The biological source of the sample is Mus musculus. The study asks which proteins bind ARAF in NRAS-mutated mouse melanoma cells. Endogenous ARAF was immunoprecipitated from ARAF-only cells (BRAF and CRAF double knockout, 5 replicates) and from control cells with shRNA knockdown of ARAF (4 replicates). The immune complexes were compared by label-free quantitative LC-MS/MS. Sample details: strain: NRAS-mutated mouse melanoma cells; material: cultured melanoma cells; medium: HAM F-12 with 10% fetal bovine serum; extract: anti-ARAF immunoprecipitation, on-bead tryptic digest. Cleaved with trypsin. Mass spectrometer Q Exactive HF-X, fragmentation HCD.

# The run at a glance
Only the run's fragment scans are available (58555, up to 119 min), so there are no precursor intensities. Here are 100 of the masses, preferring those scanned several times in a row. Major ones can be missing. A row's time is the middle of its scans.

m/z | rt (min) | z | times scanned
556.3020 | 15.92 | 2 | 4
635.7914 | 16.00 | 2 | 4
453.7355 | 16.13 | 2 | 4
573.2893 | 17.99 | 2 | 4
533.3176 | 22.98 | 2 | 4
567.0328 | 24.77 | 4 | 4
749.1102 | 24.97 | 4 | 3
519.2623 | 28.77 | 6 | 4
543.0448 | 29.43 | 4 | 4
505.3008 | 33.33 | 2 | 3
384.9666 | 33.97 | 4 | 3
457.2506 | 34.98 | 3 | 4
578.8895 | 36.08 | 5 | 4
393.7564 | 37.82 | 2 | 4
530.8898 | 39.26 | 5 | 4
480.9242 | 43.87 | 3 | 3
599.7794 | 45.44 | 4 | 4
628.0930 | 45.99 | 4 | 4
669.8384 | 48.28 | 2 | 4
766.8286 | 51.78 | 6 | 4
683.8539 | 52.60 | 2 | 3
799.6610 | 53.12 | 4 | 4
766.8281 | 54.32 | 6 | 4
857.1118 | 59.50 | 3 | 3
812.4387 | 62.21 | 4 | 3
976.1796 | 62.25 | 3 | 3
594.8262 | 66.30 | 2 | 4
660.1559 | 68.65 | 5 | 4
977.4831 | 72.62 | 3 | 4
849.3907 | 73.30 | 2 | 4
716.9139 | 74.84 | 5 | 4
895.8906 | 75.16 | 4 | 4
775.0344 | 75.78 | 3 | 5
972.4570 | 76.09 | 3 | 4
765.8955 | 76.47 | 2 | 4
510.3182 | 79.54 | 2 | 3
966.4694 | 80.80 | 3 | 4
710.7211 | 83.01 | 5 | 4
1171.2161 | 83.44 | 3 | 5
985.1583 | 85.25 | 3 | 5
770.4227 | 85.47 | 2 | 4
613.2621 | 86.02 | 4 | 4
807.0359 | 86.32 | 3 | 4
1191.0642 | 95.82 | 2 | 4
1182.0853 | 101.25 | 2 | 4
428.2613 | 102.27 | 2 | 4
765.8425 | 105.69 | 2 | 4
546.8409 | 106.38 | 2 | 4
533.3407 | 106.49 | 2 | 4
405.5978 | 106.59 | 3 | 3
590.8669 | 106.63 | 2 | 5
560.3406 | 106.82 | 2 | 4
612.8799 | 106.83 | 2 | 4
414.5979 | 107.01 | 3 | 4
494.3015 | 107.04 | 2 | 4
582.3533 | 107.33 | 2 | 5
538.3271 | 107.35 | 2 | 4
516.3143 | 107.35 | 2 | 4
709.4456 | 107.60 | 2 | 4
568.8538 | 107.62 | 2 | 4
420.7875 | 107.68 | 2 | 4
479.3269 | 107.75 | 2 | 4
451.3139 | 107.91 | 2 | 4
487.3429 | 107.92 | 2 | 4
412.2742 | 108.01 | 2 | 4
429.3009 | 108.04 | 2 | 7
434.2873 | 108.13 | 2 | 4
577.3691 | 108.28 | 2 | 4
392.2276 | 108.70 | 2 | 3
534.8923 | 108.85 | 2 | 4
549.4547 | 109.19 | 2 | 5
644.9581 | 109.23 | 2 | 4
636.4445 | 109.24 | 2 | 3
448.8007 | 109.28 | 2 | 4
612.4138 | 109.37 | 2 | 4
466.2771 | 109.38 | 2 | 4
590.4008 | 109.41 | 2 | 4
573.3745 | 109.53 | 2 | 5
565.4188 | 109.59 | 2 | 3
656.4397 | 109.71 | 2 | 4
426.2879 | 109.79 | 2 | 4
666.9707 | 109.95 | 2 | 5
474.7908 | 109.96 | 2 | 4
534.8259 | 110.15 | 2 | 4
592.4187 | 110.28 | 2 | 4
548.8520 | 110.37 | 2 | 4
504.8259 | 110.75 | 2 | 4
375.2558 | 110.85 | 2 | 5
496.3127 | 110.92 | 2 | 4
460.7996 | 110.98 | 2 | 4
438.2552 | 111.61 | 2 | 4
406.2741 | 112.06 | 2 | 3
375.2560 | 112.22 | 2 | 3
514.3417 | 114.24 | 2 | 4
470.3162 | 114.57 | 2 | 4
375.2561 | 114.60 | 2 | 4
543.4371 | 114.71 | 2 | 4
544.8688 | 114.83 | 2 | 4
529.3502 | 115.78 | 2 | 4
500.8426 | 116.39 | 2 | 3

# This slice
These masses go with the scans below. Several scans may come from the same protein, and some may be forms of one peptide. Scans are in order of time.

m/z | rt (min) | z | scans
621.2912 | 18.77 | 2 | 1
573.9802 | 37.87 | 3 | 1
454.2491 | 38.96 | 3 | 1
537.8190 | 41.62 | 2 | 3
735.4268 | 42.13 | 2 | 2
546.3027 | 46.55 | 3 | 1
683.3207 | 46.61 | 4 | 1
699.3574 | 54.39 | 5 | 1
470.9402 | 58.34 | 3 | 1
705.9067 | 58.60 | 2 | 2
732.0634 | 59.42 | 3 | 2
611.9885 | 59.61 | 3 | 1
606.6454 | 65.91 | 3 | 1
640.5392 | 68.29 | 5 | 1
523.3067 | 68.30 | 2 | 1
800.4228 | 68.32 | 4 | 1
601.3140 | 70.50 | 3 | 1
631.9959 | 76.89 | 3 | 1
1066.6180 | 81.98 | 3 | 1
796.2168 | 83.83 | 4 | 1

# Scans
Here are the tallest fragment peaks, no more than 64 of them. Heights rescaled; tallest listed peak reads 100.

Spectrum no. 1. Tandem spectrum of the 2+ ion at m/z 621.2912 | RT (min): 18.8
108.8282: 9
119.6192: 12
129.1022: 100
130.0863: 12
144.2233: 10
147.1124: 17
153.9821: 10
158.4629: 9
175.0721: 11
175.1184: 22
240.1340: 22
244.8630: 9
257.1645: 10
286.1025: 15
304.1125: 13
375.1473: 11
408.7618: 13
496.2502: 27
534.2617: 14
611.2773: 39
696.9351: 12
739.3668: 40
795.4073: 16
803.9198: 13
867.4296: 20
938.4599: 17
Putative IDs:
1. SSEAQKDFSSR: 99%
From: Mitochondrial tRNA methylthiotransferase CDK5RAP1 (Cdk5rap1, Q8BTW8)
Ions assigned: 739.37: y6+, 611.28: y5+, 496.25: y4+, 175.12: y1+, 867.43: y7+, 938.46: y8+, 286.10: b3-H2O+, 534.26: y9++, 304.11: b3+, 375.15: b4+, 175.07: b2+

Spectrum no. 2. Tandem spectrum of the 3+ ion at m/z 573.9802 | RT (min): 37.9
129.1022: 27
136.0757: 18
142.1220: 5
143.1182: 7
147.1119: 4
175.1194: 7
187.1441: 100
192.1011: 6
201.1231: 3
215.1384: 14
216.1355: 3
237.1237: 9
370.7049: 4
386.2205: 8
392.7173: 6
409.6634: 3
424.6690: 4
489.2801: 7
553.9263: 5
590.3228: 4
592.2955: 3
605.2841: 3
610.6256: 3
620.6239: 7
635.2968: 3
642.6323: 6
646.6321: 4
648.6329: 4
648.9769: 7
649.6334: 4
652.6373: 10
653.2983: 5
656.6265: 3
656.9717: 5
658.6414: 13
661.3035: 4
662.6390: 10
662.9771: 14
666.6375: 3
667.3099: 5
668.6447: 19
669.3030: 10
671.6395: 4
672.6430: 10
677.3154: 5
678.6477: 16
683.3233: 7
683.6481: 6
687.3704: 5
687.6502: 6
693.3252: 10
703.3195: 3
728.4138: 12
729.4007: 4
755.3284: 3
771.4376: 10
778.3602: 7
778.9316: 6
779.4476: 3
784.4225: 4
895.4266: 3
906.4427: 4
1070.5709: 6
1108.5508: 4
Putative IDs:
1. YTGLSKGLEPEEKLR: 90%
From: Putative gag-pol protein (gag-pol, Q1W5W7)
Ions assigned: 136.08: Imm-Y, 728.41: y13++, 771.44: y6+, 237.12: a2+, 386.22: y6++, 175.12: y1+, 1070.57: y9+, 778.93: y14++

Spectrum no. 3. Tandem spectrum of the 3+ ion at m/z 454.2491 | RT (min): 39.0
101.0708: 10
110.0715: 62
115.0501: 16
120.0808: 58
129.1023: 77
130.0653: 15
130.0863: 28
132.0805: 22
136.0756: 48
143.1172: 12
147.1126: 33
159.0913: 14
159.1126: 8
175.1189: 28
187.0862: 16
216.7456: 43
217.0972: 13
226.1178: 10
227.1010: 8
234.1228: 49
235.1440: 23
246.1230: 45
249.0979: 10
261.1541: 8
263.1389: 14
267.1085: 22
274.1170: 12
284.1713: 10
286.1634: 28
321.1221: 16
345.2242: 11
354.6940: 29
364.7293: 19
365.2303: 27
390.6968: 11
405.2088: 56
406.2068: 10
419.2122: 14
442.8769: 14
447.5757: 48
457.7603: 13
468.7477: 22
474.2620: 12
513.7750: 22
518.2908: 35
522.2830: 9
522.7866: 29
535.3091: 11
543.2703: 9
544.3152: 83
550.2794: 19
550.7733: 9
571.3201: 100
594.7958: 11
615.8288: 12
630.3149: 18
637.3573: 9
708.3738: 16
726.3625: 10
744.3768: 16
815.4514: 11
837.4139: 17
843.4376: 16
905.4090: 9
Putative IDs:
1. SWGRVGTVIGSNK: 99%
From: Poly [ADP-ribose] polymerase (Parp1, Q921K2)
Ions assigned: 544.32: y11++, 129.10: y1-H2O+, 405.21: y4+, 246.12: a2+, 518.29: y5+, 147.11: y1+, 130.09: y1-NH3+, 744.38: b7+, 843.44: b8+, 159.09: Imm-W, 274.12: b2+, 535.31: y11-H2O++, 815.45: a8+, 726.36: b7-H2O+, 637.36: y12++, 261.15: y2+

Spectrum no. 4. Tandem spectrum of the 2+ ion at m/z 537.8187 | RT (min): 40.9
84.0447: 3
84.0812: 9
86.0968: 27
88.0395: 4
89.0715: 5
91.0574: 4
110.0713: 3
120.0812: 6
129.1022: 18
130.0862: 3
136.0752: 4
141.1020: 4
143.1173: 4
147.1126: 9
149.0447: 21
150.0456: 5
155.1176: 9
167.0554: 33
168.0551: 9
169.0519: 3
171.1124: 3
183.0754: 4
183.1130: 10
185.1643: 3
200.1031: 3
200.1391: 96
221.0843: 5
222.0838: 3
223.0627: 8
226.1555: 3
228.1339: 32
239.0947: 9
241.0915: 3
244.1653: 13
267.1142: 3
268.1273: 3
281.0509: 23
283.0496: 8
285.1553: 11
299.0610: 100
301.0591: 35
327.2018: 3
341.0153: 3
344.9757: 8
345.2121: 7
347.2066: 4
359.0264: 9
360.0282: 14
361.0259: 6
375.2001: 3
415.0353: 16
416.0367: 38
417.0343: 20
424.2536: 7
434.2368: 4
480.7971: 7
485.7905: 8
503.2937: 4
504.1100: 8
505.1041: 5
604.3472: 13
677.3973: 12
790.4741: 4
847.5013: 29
Putative IDs:
1. NIGLGFKTPK: 99%
From: Small ribosomal subunit protein uS17 (Rps11, P62281)
Ions assigned: 200.14: a2+, 228.13: b2+, 847.50: y8+, 86.10: Imm-L/I, 129.10: y1-H2O+, 244.17: y2+, 677.40: y6+, 285.16: b3+, 84.08: Imm-K-NH3, 147.11: y1+, 424.25: y8++, 480.80: y9++, 345.21: y3+, 120.08: Imm-F, 790.47: y7+, 434.24: internal GFKT, 130.09: y1-NH3+, 375.20: internal GLGF, 226.16: y2-H2O+, 268.13: b3-NH3+, 327.20: y3-H2O+

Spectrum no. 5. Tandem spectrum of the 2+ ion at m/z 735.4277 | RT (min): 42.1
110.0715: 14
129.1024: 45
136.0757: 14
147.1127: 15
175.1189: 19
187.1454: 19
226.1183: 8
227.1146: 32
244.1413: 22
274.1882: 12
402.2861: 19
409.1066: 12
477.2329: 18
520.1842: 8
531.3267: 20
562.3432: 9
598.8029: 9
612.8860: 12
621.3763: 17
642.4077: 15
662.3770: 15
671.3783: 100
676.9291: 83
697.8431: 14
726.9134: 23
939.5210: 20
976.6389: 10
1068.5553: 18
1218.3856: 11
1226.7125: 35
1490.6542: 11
Putative IDs:
1. SRPVASILDEVRK: 90%
From: Mitochondrial tRNA methylthiotransferase CDK5RAP1 (Cdk5rap1, Q8BTW8)
Ions assigned: 129.10: y1-H2O+, 1226.71: y11+, 227.11: b2-NH3+, 726.91: precursor-NH3++, 244.14: b2+, 939.52: b9+, 531.33: y4+, 402.29: y3+, 1068.56: b10+, 147.11: y1+, 662.38: b12++

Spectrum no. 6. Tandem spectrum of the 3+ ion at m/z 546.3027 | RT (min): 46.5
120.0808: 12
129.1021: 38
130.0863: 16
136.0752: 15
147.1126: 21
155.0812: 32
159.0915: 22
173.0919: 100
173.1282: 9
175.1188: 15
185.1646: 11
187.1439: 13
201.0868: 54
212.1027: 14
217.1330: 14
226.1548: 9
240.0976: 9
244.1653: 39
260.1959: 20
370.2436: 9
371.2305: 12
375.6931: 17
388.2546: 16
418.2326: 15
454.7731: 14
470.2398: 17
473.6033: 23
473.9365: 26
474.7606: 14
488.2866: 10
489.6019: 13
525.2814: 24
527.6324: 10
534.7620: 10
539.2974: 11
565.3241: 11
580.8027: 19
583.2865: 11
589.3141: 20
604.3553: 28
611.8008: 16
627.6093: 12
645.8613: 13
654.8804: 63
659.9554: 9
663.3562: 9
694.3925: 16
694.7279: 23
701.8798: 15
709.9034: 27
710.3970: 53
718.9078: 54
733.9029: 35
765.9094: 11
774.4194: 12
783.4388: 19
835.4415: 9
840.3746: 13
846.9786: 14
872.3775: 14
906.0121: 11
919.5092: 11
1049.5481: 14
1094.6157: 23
Putative IDs:
1. AEQTIWNRLHQLK: 99%
From: Mitochondrial tRNA methylthiotransferase CDK5RAP1 (Cdk5rap1, Q8BTW8)
Ions assigned: 173.09: a2+, 654.88: y10++, 718.91: y11++, 201.09: b2+, 710.40: y11-NH3++, 129.10: y1-H2O+, 604.36: y9++, 709.90: y11-H2O++, 1094.62: y8+, 159.09: Imm-W, 147.11: y1+, 260.20: y2+, 388.25: y3+, 130.09: y1-NH3+, 454.77: y7++, 371.23: y3-NH3+, 774.42: y12-H2O++, 539.30: y8-NH3++, 370.24: y3-H2O+

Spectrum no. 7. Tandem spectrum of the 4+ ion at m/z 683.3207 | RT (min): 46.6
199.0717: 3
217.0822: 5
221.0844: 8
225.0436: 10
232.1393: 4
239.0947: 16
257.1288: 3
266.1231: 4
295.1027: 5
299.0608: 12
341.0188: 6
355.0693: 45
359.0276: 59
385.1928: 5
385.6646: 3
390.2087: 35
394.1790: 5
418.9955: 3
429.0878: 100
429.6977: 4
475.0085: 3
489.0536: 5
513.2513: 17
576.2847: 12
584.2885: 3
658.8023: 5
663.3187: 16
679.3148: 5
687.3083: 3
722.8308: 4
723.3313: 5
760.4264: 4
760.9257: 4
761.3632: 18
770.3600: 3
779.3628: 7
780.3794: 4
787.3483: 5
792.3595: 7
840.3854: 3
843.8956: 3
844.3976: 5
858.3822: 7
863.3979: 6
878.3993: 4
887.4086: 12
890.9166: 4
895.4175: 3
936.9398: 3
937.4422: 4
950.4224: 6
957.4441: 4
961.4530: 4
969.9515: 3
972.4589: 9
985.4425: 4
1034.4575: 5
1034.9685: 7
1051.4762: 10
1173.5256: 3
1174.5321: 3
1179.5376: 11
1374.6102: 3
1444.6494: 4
Putative IDs: no confident match

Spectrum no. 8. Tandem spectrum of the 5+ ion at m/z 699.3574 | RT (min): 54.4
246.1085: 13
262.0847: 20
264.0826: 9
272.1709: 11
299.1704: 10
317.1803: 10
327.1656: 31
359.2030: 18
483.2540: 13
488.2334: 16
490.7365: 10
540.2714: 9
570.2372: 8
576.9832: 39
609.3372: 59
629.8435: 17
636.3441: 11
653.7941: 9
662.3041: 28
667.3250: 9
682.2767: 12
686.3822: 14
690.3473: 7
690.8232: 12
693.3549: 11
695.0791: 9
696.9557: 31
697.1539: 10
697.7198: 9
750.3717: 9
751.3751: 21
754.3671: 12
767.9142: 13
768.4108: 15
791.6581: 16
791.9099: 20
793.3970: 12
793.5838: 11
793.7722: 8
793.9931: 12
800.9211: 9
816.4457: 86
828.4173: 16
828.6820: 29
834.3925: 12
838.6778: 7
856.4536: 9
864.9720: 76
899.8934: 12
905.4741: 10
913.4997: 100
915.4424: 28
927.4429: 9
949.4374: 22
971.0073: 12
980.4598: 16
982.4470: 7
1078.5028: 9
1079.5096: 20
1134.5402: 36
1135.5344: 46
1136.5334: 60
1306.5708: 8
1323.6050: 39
Putative IDs:
1. SASVPQEKPSSPEVEDPPPYLSGDELLGRQRK: 90%
From: Mitochondrial tRNA methylthiotransferase CDK5RAP1 (Cdk5rap1, Q8BTW8)
Ions assigned: 913.50: y16++, 816.45: y14++, 864.97: y15++, 609.34: y16+++, 576.98: y15+++, 327.17: b4-H2O+, 629.84: y11++, 768.41: y13++ isotope, 686.38: y12++, 767.91: y13++, 246.11: b3+, 483.25: internal PQEK, 971.01: y17++, 834.39: b16++, 856.45: y15-NH3++, 570.24: internal PEVED

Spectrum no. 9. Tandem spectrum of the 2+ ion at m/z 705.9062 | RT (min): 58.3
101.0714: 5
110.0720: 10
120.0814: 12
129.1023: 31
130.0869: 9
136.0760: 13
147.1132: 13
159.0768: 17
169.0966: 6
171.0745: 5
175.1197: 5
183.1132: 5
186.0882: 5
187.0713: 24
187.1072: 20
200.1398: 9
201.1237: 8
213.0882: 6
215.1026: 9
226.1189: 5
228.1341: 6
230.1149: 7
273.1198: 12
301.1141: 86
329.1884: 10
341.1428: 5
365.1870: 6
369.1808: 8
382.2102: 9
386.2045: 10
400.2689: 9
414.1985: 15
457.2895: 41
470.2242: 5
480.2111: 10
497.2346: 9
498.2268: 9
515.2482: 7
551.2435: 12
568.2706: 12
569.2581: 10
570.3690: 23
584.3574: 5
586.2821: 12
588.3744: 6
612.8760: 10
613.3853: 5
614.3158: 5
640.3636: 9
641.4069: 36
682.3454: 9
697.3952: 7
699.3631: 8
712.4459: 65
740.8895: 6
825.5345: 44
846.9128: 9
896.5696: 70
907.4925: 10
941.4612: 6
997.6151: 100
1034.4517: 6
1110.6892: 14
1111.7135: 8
Putative IDs:
1. DANLTALAAIGPRK: 99%
From: TATA-box binding protein associated factor 4 (Taf4, E9QAP7)
Ions assigned: 997.62: y10+, 301.11: b3+, 896.57: y9+, 712.45: y7+, 825.53: y8+, 457.29: y4+, 641.41: y6+, 129.10: y1-H2O+, 187.07: b2+, 570.37: y5+, 159.08: a2+, 414.20: b4+, 1110.69: y11+, 147.11: y1+, 273.12: a3+, 586.28: b6+, 568.27: b6-H2O+, 612.88: y12++, 569.26: b6-NH3+, 386.20: a4+, 200.14: internal NL-CO, 498.23: b5-NH3+, 682.35: b7-NH3+, 497.23: b5-H2O+, 400.27: y3+, 130.09: y1-NH3+, 699.36: b7+, 697.40: precursor-NH3++, 515.25: b5+, 228.13: internal NL, 186.09: internal AN

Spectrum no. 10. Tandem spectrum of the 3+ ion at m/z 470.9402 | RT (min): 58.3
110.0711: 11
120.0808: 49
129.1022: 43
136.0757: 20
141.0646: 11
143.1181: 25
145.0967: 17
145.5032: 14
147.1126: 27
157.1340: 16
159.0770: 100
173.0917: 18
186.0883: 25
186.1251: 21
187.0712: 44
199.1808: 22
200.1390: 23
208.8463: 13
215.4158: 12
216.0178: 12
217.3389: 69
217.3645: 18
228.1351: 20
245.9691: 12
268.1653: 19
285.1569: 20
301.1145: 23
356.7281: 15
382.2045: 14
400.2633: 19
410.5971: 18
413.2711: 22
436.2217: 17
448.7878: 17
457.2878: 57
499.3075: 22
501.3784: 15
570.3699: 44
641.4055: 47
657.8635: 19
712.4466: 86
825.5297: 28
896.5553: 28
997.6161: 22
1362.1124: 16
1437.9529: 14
The same neutral mass as scan 9, at another charge and at about the same time. Shared peaks include that scan's y1+, y3+, y4+, y5+, y6+, y7+, y8+ and y10+.
Putative IDs:
1. DANLTALAAIGPRK: 99%
From: TATA-box binding protein associated factor 4 (Taf4, E9QAP7)
Ions assigned: 159.08: a2+, 712.45: y7+, 457.29: y4+, 641.41: y6+, 187.07: b2+, 570.37: y5+, 129.10: y1-H2O+, 825.53: y8+, 147.11: y1+, 186.09: internal AN, 200.14: internal NL-CO, 301.11: b3+, 413.27: y8++, 499.31: y10++, 997.62: y10+, 228.14: internal NL, 268.17: internal IGP, 400.26: y3+, 173.09: internal TA, 145.10: internal TA-CO, 448.79: y9++, 356.73: y7++

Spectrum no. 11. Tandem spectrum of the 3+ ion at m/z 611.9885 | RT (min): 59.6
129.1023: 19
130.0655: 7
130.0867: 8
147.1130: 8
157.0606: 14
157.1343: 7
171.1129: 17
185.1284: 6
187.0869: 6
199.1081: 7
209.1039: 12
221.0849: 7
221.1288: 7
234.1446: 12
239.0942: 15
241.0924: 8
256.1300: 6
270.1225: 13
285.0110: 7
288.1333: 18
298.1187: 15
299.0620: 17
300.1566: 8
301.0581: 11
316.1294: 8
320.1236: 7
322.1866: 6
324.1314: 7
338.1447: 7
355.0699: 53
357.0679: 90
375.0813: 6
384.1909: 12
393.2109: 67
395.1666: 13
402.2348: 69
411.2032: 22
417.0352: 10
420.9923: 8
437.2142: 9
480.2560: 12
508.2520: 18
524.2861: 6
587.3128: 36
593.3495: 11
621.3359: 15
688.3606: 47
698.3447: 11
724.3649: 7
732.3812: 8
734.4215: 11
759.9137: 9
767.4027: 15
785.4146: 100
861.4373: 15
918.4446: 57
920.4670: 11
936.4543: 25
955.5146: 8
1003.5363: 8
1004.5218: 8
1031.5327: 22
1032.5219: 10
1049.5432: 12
Putative IDs:
1. EWLLAHEGIPTGQPASK: 99%
From: Methylated-DNA--protein-cysteine methyltransferase (Mgmt, P26187)
Ions assigned: 785.41: y8+, 402.23: y4+, 393.21: y8++, 918.44: b8-H2O+, 688.36: y7+, 587.31: y6+, 936.45: b8+, 411.20: b3-H2O+, 1031.53: b9-H2O+, 129.10: y1-H2O+, 288.13: a2+, 171.11: internal GI, 767.40: y8-H2O+, 298.12: b2-H2O+, 395.17: internal AHEG, 209.10: internal AH, 1049.54: b9+, 234.14: y2+, 437.21: internal HEGI, 759.91: y15++, 316.13: b2+, 147.11: y1+, 300.16: internal EGI, 732.38: b6-H2O+, 130.09: y1-NH3+, 955.51: y10+, 199.11: internal PT, 157.13: internal LA-CO, 324.13: internal HEG, 338.14: internal AHE, 322.19: internal LAH, 256.13: internal PTG, 185.13: internal LA, 524.29: b4-H2O+

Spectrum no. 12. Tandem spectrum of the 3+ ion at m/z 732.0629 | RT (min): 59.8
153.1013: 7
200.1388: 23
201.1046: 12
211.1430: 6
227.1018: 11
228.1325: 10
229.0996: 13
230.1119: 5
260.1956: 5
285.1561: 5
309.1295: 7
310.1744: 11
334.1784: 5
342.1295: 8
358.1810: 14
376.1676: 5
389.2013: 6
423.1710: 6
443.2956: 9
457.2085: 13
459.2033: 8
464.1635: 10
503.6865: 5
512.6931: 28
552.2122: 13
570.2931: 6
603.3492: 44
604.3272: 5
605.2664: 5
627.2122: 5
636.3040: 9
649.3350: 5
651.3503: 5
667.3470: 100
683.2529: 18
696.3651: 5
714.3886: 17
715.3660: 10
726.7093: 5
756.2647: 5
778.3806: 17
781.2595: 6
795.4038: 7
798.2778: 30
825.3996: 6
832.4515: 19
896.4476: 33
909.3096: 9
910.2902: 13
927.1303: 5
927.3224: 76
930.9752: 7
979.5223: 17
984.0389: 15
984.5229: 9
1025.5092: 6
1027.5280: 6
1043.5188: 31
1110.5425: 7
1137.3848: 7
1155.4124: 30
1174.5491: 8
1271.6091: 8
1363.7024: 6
Compared with scan 4, this peptide measures about 1119.54 Da heavier. The peaks in common include scan 4's b2+ and b3+. Moved by the same mass, divided by the ion's charge: scan 4's y2+ to 1363.70 (y12+ here), y8++ to 984.04 (y18++ here).
Putative IDs:
1. NIGLGFKTPKEAIEGTYIDK: 90%
From: Small ribosomal subunit protein uS17 (Rps11, P62281)
Ions assigned: 200.14: a2+, 984.04: y18++, 228.13: b2+, 1363.70: y12+, 825.40: y7+, 285.16: b3+, 696.37: y6+

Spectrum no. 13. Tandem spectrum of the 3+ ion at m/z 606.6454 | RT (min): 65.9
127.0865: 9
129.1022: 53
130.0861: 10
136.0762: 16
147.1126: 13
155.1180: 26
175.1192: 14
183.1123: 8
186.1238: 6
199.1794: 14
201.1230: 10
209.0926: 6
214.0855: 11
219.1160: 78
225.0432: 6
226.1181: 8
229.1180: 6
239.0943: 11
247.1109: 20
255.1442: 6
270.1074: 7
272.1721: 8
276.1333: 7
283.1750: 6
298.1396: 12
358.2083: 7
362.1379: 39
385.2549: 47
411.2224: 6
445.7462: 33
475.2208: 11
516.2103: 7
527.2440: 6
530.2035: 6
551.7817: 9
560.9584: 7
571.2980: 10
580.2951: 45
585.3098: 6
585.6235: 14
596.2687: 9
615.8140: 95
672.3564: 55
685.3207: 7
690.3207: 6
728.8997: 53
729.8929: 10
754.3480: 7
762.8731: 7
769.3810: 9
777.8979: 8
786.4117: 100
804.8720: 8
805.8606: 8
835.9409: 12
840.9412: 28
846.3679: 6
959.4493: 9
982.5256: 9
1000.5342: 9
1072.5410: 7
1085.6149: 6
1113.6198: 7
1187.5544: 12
Putative IDs:
1. M(ox)VDLLAGPDAYRDLPR: 99%
From: Mitochondrial tRNA methylthiotransferase CDK5RAP1 (Cdk5rap1, Q8BTW8)
Ions assigned: 786.41: y14++, 615.81: y11++, 219.12: a2+, 672.36: y12++, 728.90: y13++, 385.25: y3+, 580.30: y10++, 362.14: b3+, 445.75: y7++, 247.11: b2+, 136.08: Imm-Y, 175.12: y1+, 298.14: b3-CH4SO+, 835.94: y15++, 475.22: b4+, 201.12: internal DL-CO, 551.78: y9++, 777.90: y14-NH3++, 226.12: internal AGP, 272.17: y2+, 183.11: b2-CH4SO+, 270.11: internal GPD, 585.31: precursor-CH4SO+++, 229.12: internal DL, 411.22: b4-CH4SO+, 255.14: y2-NH3+

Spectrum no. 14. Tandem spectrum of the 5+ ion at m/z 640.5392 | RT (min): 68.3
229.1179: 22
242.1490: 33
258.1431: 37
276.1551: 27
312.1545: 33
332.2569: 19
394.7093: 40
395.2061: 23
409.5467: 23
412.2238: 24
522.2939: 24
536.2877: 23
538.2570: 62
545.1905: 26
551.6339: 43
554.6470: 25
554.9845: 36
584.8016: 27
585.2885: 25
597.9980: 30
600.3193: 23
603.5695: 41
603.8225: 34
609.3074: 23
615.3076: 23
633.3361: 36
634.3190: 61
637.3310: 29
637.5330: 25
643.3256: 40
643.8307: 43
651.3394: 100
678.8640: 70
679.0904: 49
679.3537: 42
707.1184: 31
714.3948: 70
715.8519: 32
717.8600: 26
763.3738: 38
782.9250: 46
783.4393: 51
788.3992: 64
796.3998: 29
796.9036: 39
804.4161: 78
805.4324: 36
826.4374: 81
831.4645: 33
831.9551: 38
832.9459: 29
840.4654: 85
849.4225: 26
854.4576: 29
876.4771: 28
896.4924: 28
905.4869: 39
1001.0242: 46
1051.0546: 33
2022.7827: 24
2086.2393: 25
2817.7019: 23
Putative IDs:
1. HGITELHPDVVSYVSHATQQRLQNLVEK: 90%
From: TATA-box binding protein associated factor 4 (Taf4, E9QAP7)
Ions assigned: 651.34: b6+, 826.44: y14++, 804.42: y21+++, 714.39: y12++, 788.40: b7+, 538.26: b5+, 634.32: b12-H2O++, 782.93: y13++, 1001.02: y17++, 643.83: b12++ isotope, 394.71: b7++, 643.33: b12++, 258.14: y2-H2O+, 633.34: b6-H2O+, 312.15: internal PDV, 715.85: b13-H2O++, 276.16: y2+, 522.29: y13+++

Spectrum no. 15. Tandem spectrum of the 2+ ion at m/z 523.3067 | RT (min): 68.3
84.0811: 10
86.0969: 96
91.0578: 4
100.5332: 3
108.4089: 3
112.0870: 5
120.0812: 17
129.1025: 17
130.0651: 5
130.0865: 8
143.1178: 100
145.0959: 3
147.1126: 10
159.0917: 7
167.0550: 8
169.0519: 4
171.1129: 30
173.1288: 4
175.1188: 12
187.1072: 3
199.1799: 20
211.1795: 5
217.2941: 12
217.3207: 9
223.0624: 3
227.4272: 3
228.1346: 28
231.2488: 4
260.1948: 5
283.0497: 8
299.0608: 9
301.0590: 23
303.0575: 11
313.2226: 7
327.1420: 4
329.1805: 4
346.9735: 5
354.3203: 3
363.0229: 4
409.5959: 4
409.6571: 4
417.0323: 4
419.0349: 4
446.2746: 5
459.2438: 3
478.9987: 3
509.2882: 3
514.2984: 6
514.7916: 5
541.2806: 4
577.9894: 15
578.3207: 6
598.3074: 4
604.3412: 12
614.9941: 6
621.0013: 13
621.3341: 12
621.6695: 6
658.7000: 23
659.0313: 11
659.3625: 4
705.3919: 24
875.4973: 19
Putative IDs:
1. GLGLTGTWLK: 99%
From: Methylated-DNA--protein-cysteine methyltransferase (Mgmt, P26187)
Ions assigned: 143.12: a2+, 86.10: Imm-L/I, 171.11: b2+, 228.13: b3+, 705.39: y6+, 875.50: y8+, 129.10: y1-H2O+, 604.34: y5+, 147.11: y1+, 84.08: Imm-K-NH3, 130.09: y1-NH3+, 159.09: Imm-W, 514.30: precursor-H2O++, 260.19: y2+, 514.79: precursor-NH3++, 446.27: y3+, 329.18: internal GLTG

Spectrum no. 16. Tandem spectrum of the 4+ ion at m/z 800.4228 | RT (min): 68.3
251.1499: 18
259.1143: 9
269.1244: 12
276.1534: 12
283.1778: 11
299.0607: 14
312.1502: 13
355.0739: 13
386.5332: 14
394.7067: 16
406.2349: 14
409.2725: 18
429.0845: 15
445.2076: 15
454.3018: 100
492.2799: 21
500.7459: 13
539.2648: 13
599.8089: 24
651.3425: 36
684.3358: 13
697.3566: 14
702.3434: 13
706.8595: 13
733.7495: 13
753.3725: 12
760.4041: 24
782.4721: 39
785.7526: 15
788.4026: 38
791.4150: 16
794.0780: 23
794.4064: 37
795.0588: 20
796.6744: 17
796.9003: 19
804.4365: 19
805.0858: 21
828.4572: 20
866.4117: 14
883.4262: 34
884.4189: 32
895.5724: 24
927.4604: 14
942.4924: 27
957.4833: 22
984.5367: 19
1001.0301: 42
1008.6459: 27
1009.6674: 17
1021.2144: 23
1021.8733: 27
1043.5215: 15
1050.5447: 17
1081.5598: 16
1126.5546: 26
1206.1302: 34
Same neutral mass as scan 14, in a different charge state and at about the same time. Shared peaks include scan 14's b6+, b7+, b7++, y2+ and y17++.
Putative IDs:
1. HGITELHPDVVSYVSHATQQRLQNLVEK: 90%
From: TATA-box binding protein associated factor 4 (Taf4, E9QAP7)
Ions assigned: 1001.03: y17++, 788.40: b7+, 651.34: b6+, 1206.13: y21++, 599.81: b11++, 760.40: a7+, 1021.21: y27+++, 804.44: y21+++, 1050.54: y18++, 394.71: b7++, 1081.56: b10-H2O+, 500.75: b9++, 276.15: y2+

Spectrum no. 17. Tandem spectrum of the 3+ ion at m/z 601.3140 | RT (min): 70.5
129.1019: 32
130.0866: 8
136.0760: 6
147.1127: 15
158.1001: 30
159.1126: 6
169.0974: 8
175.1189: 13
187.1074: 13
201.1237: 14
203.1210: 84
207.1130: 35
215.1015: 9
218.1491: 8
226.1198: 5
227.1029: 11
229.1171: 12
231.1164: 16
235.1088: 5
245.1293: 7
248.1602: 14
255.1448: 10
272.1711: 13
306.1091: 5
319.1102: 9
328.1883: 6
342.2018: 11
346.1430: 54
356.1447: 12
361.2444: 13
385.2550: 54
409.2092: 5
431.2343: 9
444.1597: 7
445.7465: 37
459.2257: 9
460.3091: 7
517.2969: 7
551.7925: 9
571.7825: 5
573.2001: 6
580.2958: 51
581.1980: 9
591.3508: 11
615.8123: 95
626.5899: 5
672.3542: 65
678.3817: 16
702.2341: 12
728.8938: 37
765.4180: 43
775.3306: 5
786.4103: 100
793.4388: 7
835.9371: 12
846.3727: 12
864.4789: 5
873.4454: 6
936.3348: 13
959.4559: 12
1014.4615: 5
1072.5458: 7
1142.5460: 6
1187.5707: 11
Against scan 13, this peptide measures about 15.99 Da lighter. The peaks in common include that scan's y3+, y7++, y10++, y11++, y12++, y13++, y14++ and y15++. Moved by the same mass: scan 13's b2+ to 231.12, b3+ to 346.14, b4+ to 459.23.
Putative IDs:
1. MVDLLAGPDAYRDLPR: 99%
From: Mitochondrial tRNA methylthiotransferase CDK5RAP1 (Cdk5rap1, Q8BTW8)
Ions assigned: 786.41: y14++, 615.81: y11++, 203.12: a2+, 672.35: y12++, 346.14: b3+, 385.26: y3+, 580.30: y10++, 728.89: y13++, 445.75: y7++, 207.11: internal AY-CO, 231.12: b2+, 201.12: internal DL-CO, 272.17: y2+, 175.12: y1+, 187.11: internal VD-CO, 229.12: internal DL, 835.94: y15++, 342.20: internal DLL, 255.14: y2-NH3+, 459.23: b4+, 431.23: a4+, 215.10: internal VD, 873.45: y7-NH3+, 136.08: Imm-Y, 1142.55: y10-NH3+, 328.19: internal VDL, 235.11: internal AY, 571.78: y10-NH3++, 226.12: internal AGP

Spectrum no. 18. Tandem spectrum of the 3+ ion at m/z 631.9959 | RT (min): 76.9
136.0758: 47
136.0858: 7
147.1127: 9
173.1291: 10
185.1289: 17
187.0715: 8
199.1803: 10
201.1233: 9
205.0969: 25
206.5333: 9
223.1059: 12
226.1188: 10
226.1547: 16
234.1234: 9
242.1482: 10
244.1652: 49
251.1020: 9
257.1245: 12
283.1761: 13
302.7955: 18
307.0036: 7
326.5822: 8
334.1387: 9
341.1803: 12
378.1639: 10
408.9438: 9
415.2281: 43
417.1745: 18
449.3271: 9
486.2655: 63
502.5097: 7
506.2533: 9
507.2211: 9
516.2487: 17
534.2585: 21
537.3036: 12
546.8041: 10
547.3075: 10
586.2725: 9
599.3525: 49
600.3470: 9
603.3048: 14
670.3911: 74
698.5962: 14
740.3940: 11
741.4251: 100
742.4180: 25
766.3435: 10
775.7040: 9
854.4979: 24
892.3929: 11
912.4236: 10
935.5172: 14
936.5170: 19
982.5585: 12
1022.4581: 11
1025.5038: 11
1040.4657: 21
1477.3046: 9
Putative IDs:
1. FGETVSYQQLAALAGNPK: 99%
From: Methylated-DNA--protein-cysteine methyltransferase (Mgmt, P26187)
Ions assigned: 741.43: y8+, 670.39: y7+, 486.27: y5+, 599.35: y6+, 244.17: y2+, 136.08: Imm-Y, 415.23: y4+, 205.10: b2+, 854.50: y9+, 1040.47: b9+, 534.26: b5+, 417.17: b4-H2O+, 516.25: b5-H2O+, 185.13: internal LA, 226.15: y2-H2O+, 257.12: internal QQ, 982.56: y10+, 223.11: internal SY-CO, 341.18: y3-NH3+, 1022.46: b9-H2O+, 242.15: internal QL, 173.13: internal TV-CO, 766.34: b7-H2O+, 547.31: y11-NH3++, 912.42: b8+, 201.12: internal TV, 507.22: internal SYQQ, 334.14: b3+, 147.11: y1+, 251.10: internal SY, 187.07: internal GE

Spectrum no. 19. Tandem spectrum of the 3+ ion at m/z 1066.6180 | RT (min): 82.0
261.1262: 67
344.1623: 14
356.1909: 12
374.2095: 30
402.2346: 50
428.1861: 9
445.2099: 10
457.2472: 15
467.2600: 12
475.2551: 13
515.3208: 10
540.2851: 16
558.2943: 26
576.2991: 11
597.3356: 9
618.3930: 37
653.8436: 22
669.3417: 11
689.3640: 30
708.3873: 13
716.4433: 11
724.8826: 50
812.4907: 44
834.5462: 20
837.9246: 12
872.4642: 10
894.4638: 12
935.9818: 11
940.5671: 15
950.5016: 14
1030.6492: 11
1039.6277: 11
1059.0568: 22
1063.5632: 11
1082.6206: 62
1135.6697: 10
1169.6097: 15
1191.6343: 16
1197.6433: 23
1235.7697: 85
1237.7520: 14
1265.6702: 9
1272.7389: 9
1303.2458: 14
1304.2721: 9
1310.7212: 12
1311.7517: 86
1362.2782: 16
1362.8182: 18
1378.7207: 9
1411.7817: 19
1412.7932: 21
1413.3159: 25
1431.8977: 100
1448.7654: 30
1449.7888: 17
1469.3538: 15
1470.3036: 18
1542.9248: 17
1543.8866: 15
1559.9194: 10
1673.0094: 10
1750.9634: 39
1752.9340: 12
Putative IDs:
1. IM(ox)LTTPQQIQLNQLQPVPVVKPTVLPGTK: 90%
From: TATA-box binding protein associated factor 4 (Taf4, E9QAP7)
Ions assigned: 1431.90: y14+, 1311.75: y24++, 1235.77: y12+, 261.13: b2+, 402.23: y4+, 812.49: y8+, 618.39: y12++, 374.21: b3+, 558.29: b5-H2O+, 1412.79: y26++, 1542.92: y15-NH3+, 1362.28: y25++, 457.25: b4-H2O+, 1469.35: y27++, 940.57: y9+, 1303.25: y24-NH3++, 475.26: b4+, 356.19: internal QLN, 467.26: internal PQQI, 576.30: b5+, 716.44: y14++, 515.32: y5+, 1673.01: y16+, 1265.67: b11-H2O+
Likely co-fragmented peptide: VLNATVQRTADHAAPEITLDPLEIVGGEIR, 3+, precursor 1066.91. Ions: 1082.62: y10+, 1197.64: y11+, 1310.72: y12+, 1411.78: y13+

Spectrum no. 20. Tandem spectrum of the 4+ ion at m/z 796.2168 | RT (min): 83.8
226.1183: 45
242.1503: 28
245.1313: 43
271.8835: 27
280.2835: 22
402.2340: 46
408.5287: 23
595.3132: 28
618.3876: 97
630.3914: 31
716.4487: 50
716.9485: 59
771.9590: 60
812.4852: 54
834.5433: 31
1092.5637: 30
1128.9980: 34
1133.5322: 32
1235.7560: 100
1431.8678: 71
Relative to scan 19, the neutral mass is about 15.99 Da lighter. The peaks in common include that scan's y4+, y8+, y12++ and y14++. Moved by the same mass: that scan's b2+ to 245.13.
Putative IDs:
1. IMLTTPQQIQLNQLQPVPVVKPTVLPGTK: 60%
From: TATA-box binding protein associated factor 4 (Taf4, E9QAP7), if the peptide is right
Ions assigned: 618.39: y12++, 771.96: y15-NH3++, 716.95: y14++ isotope, 812.49: y8+, 716.45: y14++, 402.23: y4+, 226.12: internal PQ, 245.13: b2+, 242.15: internal QI

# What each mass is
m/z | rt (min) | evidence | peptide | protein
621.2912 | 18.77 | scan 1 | SSEAQKDFSSR | Cdk5rap1
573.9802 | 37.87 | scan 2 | YTGLSKGLEPEEKLR | gag-pol
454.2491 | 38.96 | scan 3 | SWGRVGTVIGSNK | Parp1
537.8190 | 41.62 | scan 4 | NIGLGFKTPK | Rps11
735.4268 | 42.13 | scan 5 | SRPVASILDEVRK | Cdk5rap1
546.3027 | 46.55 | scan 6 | AEQTIWNRLHQLK | Cdk5rap1
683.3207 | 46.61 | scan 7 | unknown | -
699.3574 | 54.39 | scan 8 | SASVPQEKPSSPEVEDPPPYLSGDELLGRQRK | Cdk5rap1
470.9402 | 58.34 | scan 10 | DANLTALAAIGPRK | Taf4
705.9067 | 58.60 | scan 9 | DANLTALAAIGPRK | Taf4
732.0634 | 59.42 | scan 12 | NIGLGFKTPKEAIEGTYIDK | Rps11
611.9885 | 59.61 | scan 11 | EWLLAHEGIPTGQPASK | Mgmt
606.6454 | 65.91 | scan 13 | M(ox)VDLLAGPDAYRDLPR | Cdk5rap1
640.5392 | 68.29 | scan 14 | HGITELHPDVVSYVSHATQQRLQNLVEK | Taf4
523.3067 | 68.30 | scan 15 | GLGLTGTWLK | Mgmt
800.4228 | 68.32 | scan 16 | HGITELHPDVVSYVSHATQQRLQNLVEK | Taf4
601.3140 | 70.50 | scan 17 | MVDLLAGPDAYRDLPR | Cdk5rap1
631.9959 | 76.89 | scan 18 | FGETVSYQQLAALAGNPK | Mgmt
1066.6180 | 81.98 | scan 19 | IM(ox)LTTPQQIQLNQLQPVPVVKPTVLPGTK | Taf4
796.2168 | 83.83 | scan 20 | IMLTTPQQIQLNQLQPVPVVKPTVLPGTK (uncertain) | Taf4, if the peptide is right

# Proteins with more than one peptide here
- Scans 1, 5, 6, 8, 13 and 17: 5 peptides of Mitochondrial tRNA methylthiotransferase CDK5RAP1 (Cdk5rap1, Q8BTW8). These scans cover residues 46-56, 69-100, 150-162, 197-212 and 275-287 of its 588 residues.
- Scans 4 and 12: 2 peptides of Small ribosomal subunit protein uS17 (Rps11, P62281). These scans cover residues 39-58 of its 158 residues.
- Scans 9, 10, 14, 16 and 19: 3 peptides of TATA-box binding protein associated factor 4 (Taf4, E9QAP7). These scans cover residues 732-760, 846-873 and 960-973 of its 1042 residues. Scan 20 may belong here too.
- Scans 11, 15 and 18: 3 peptides of Methylated-DNA--protein-cysteine methyltransferase (Mgmt, P26187). These scans cover residues 112-129 and 171-197 of its 211 residues.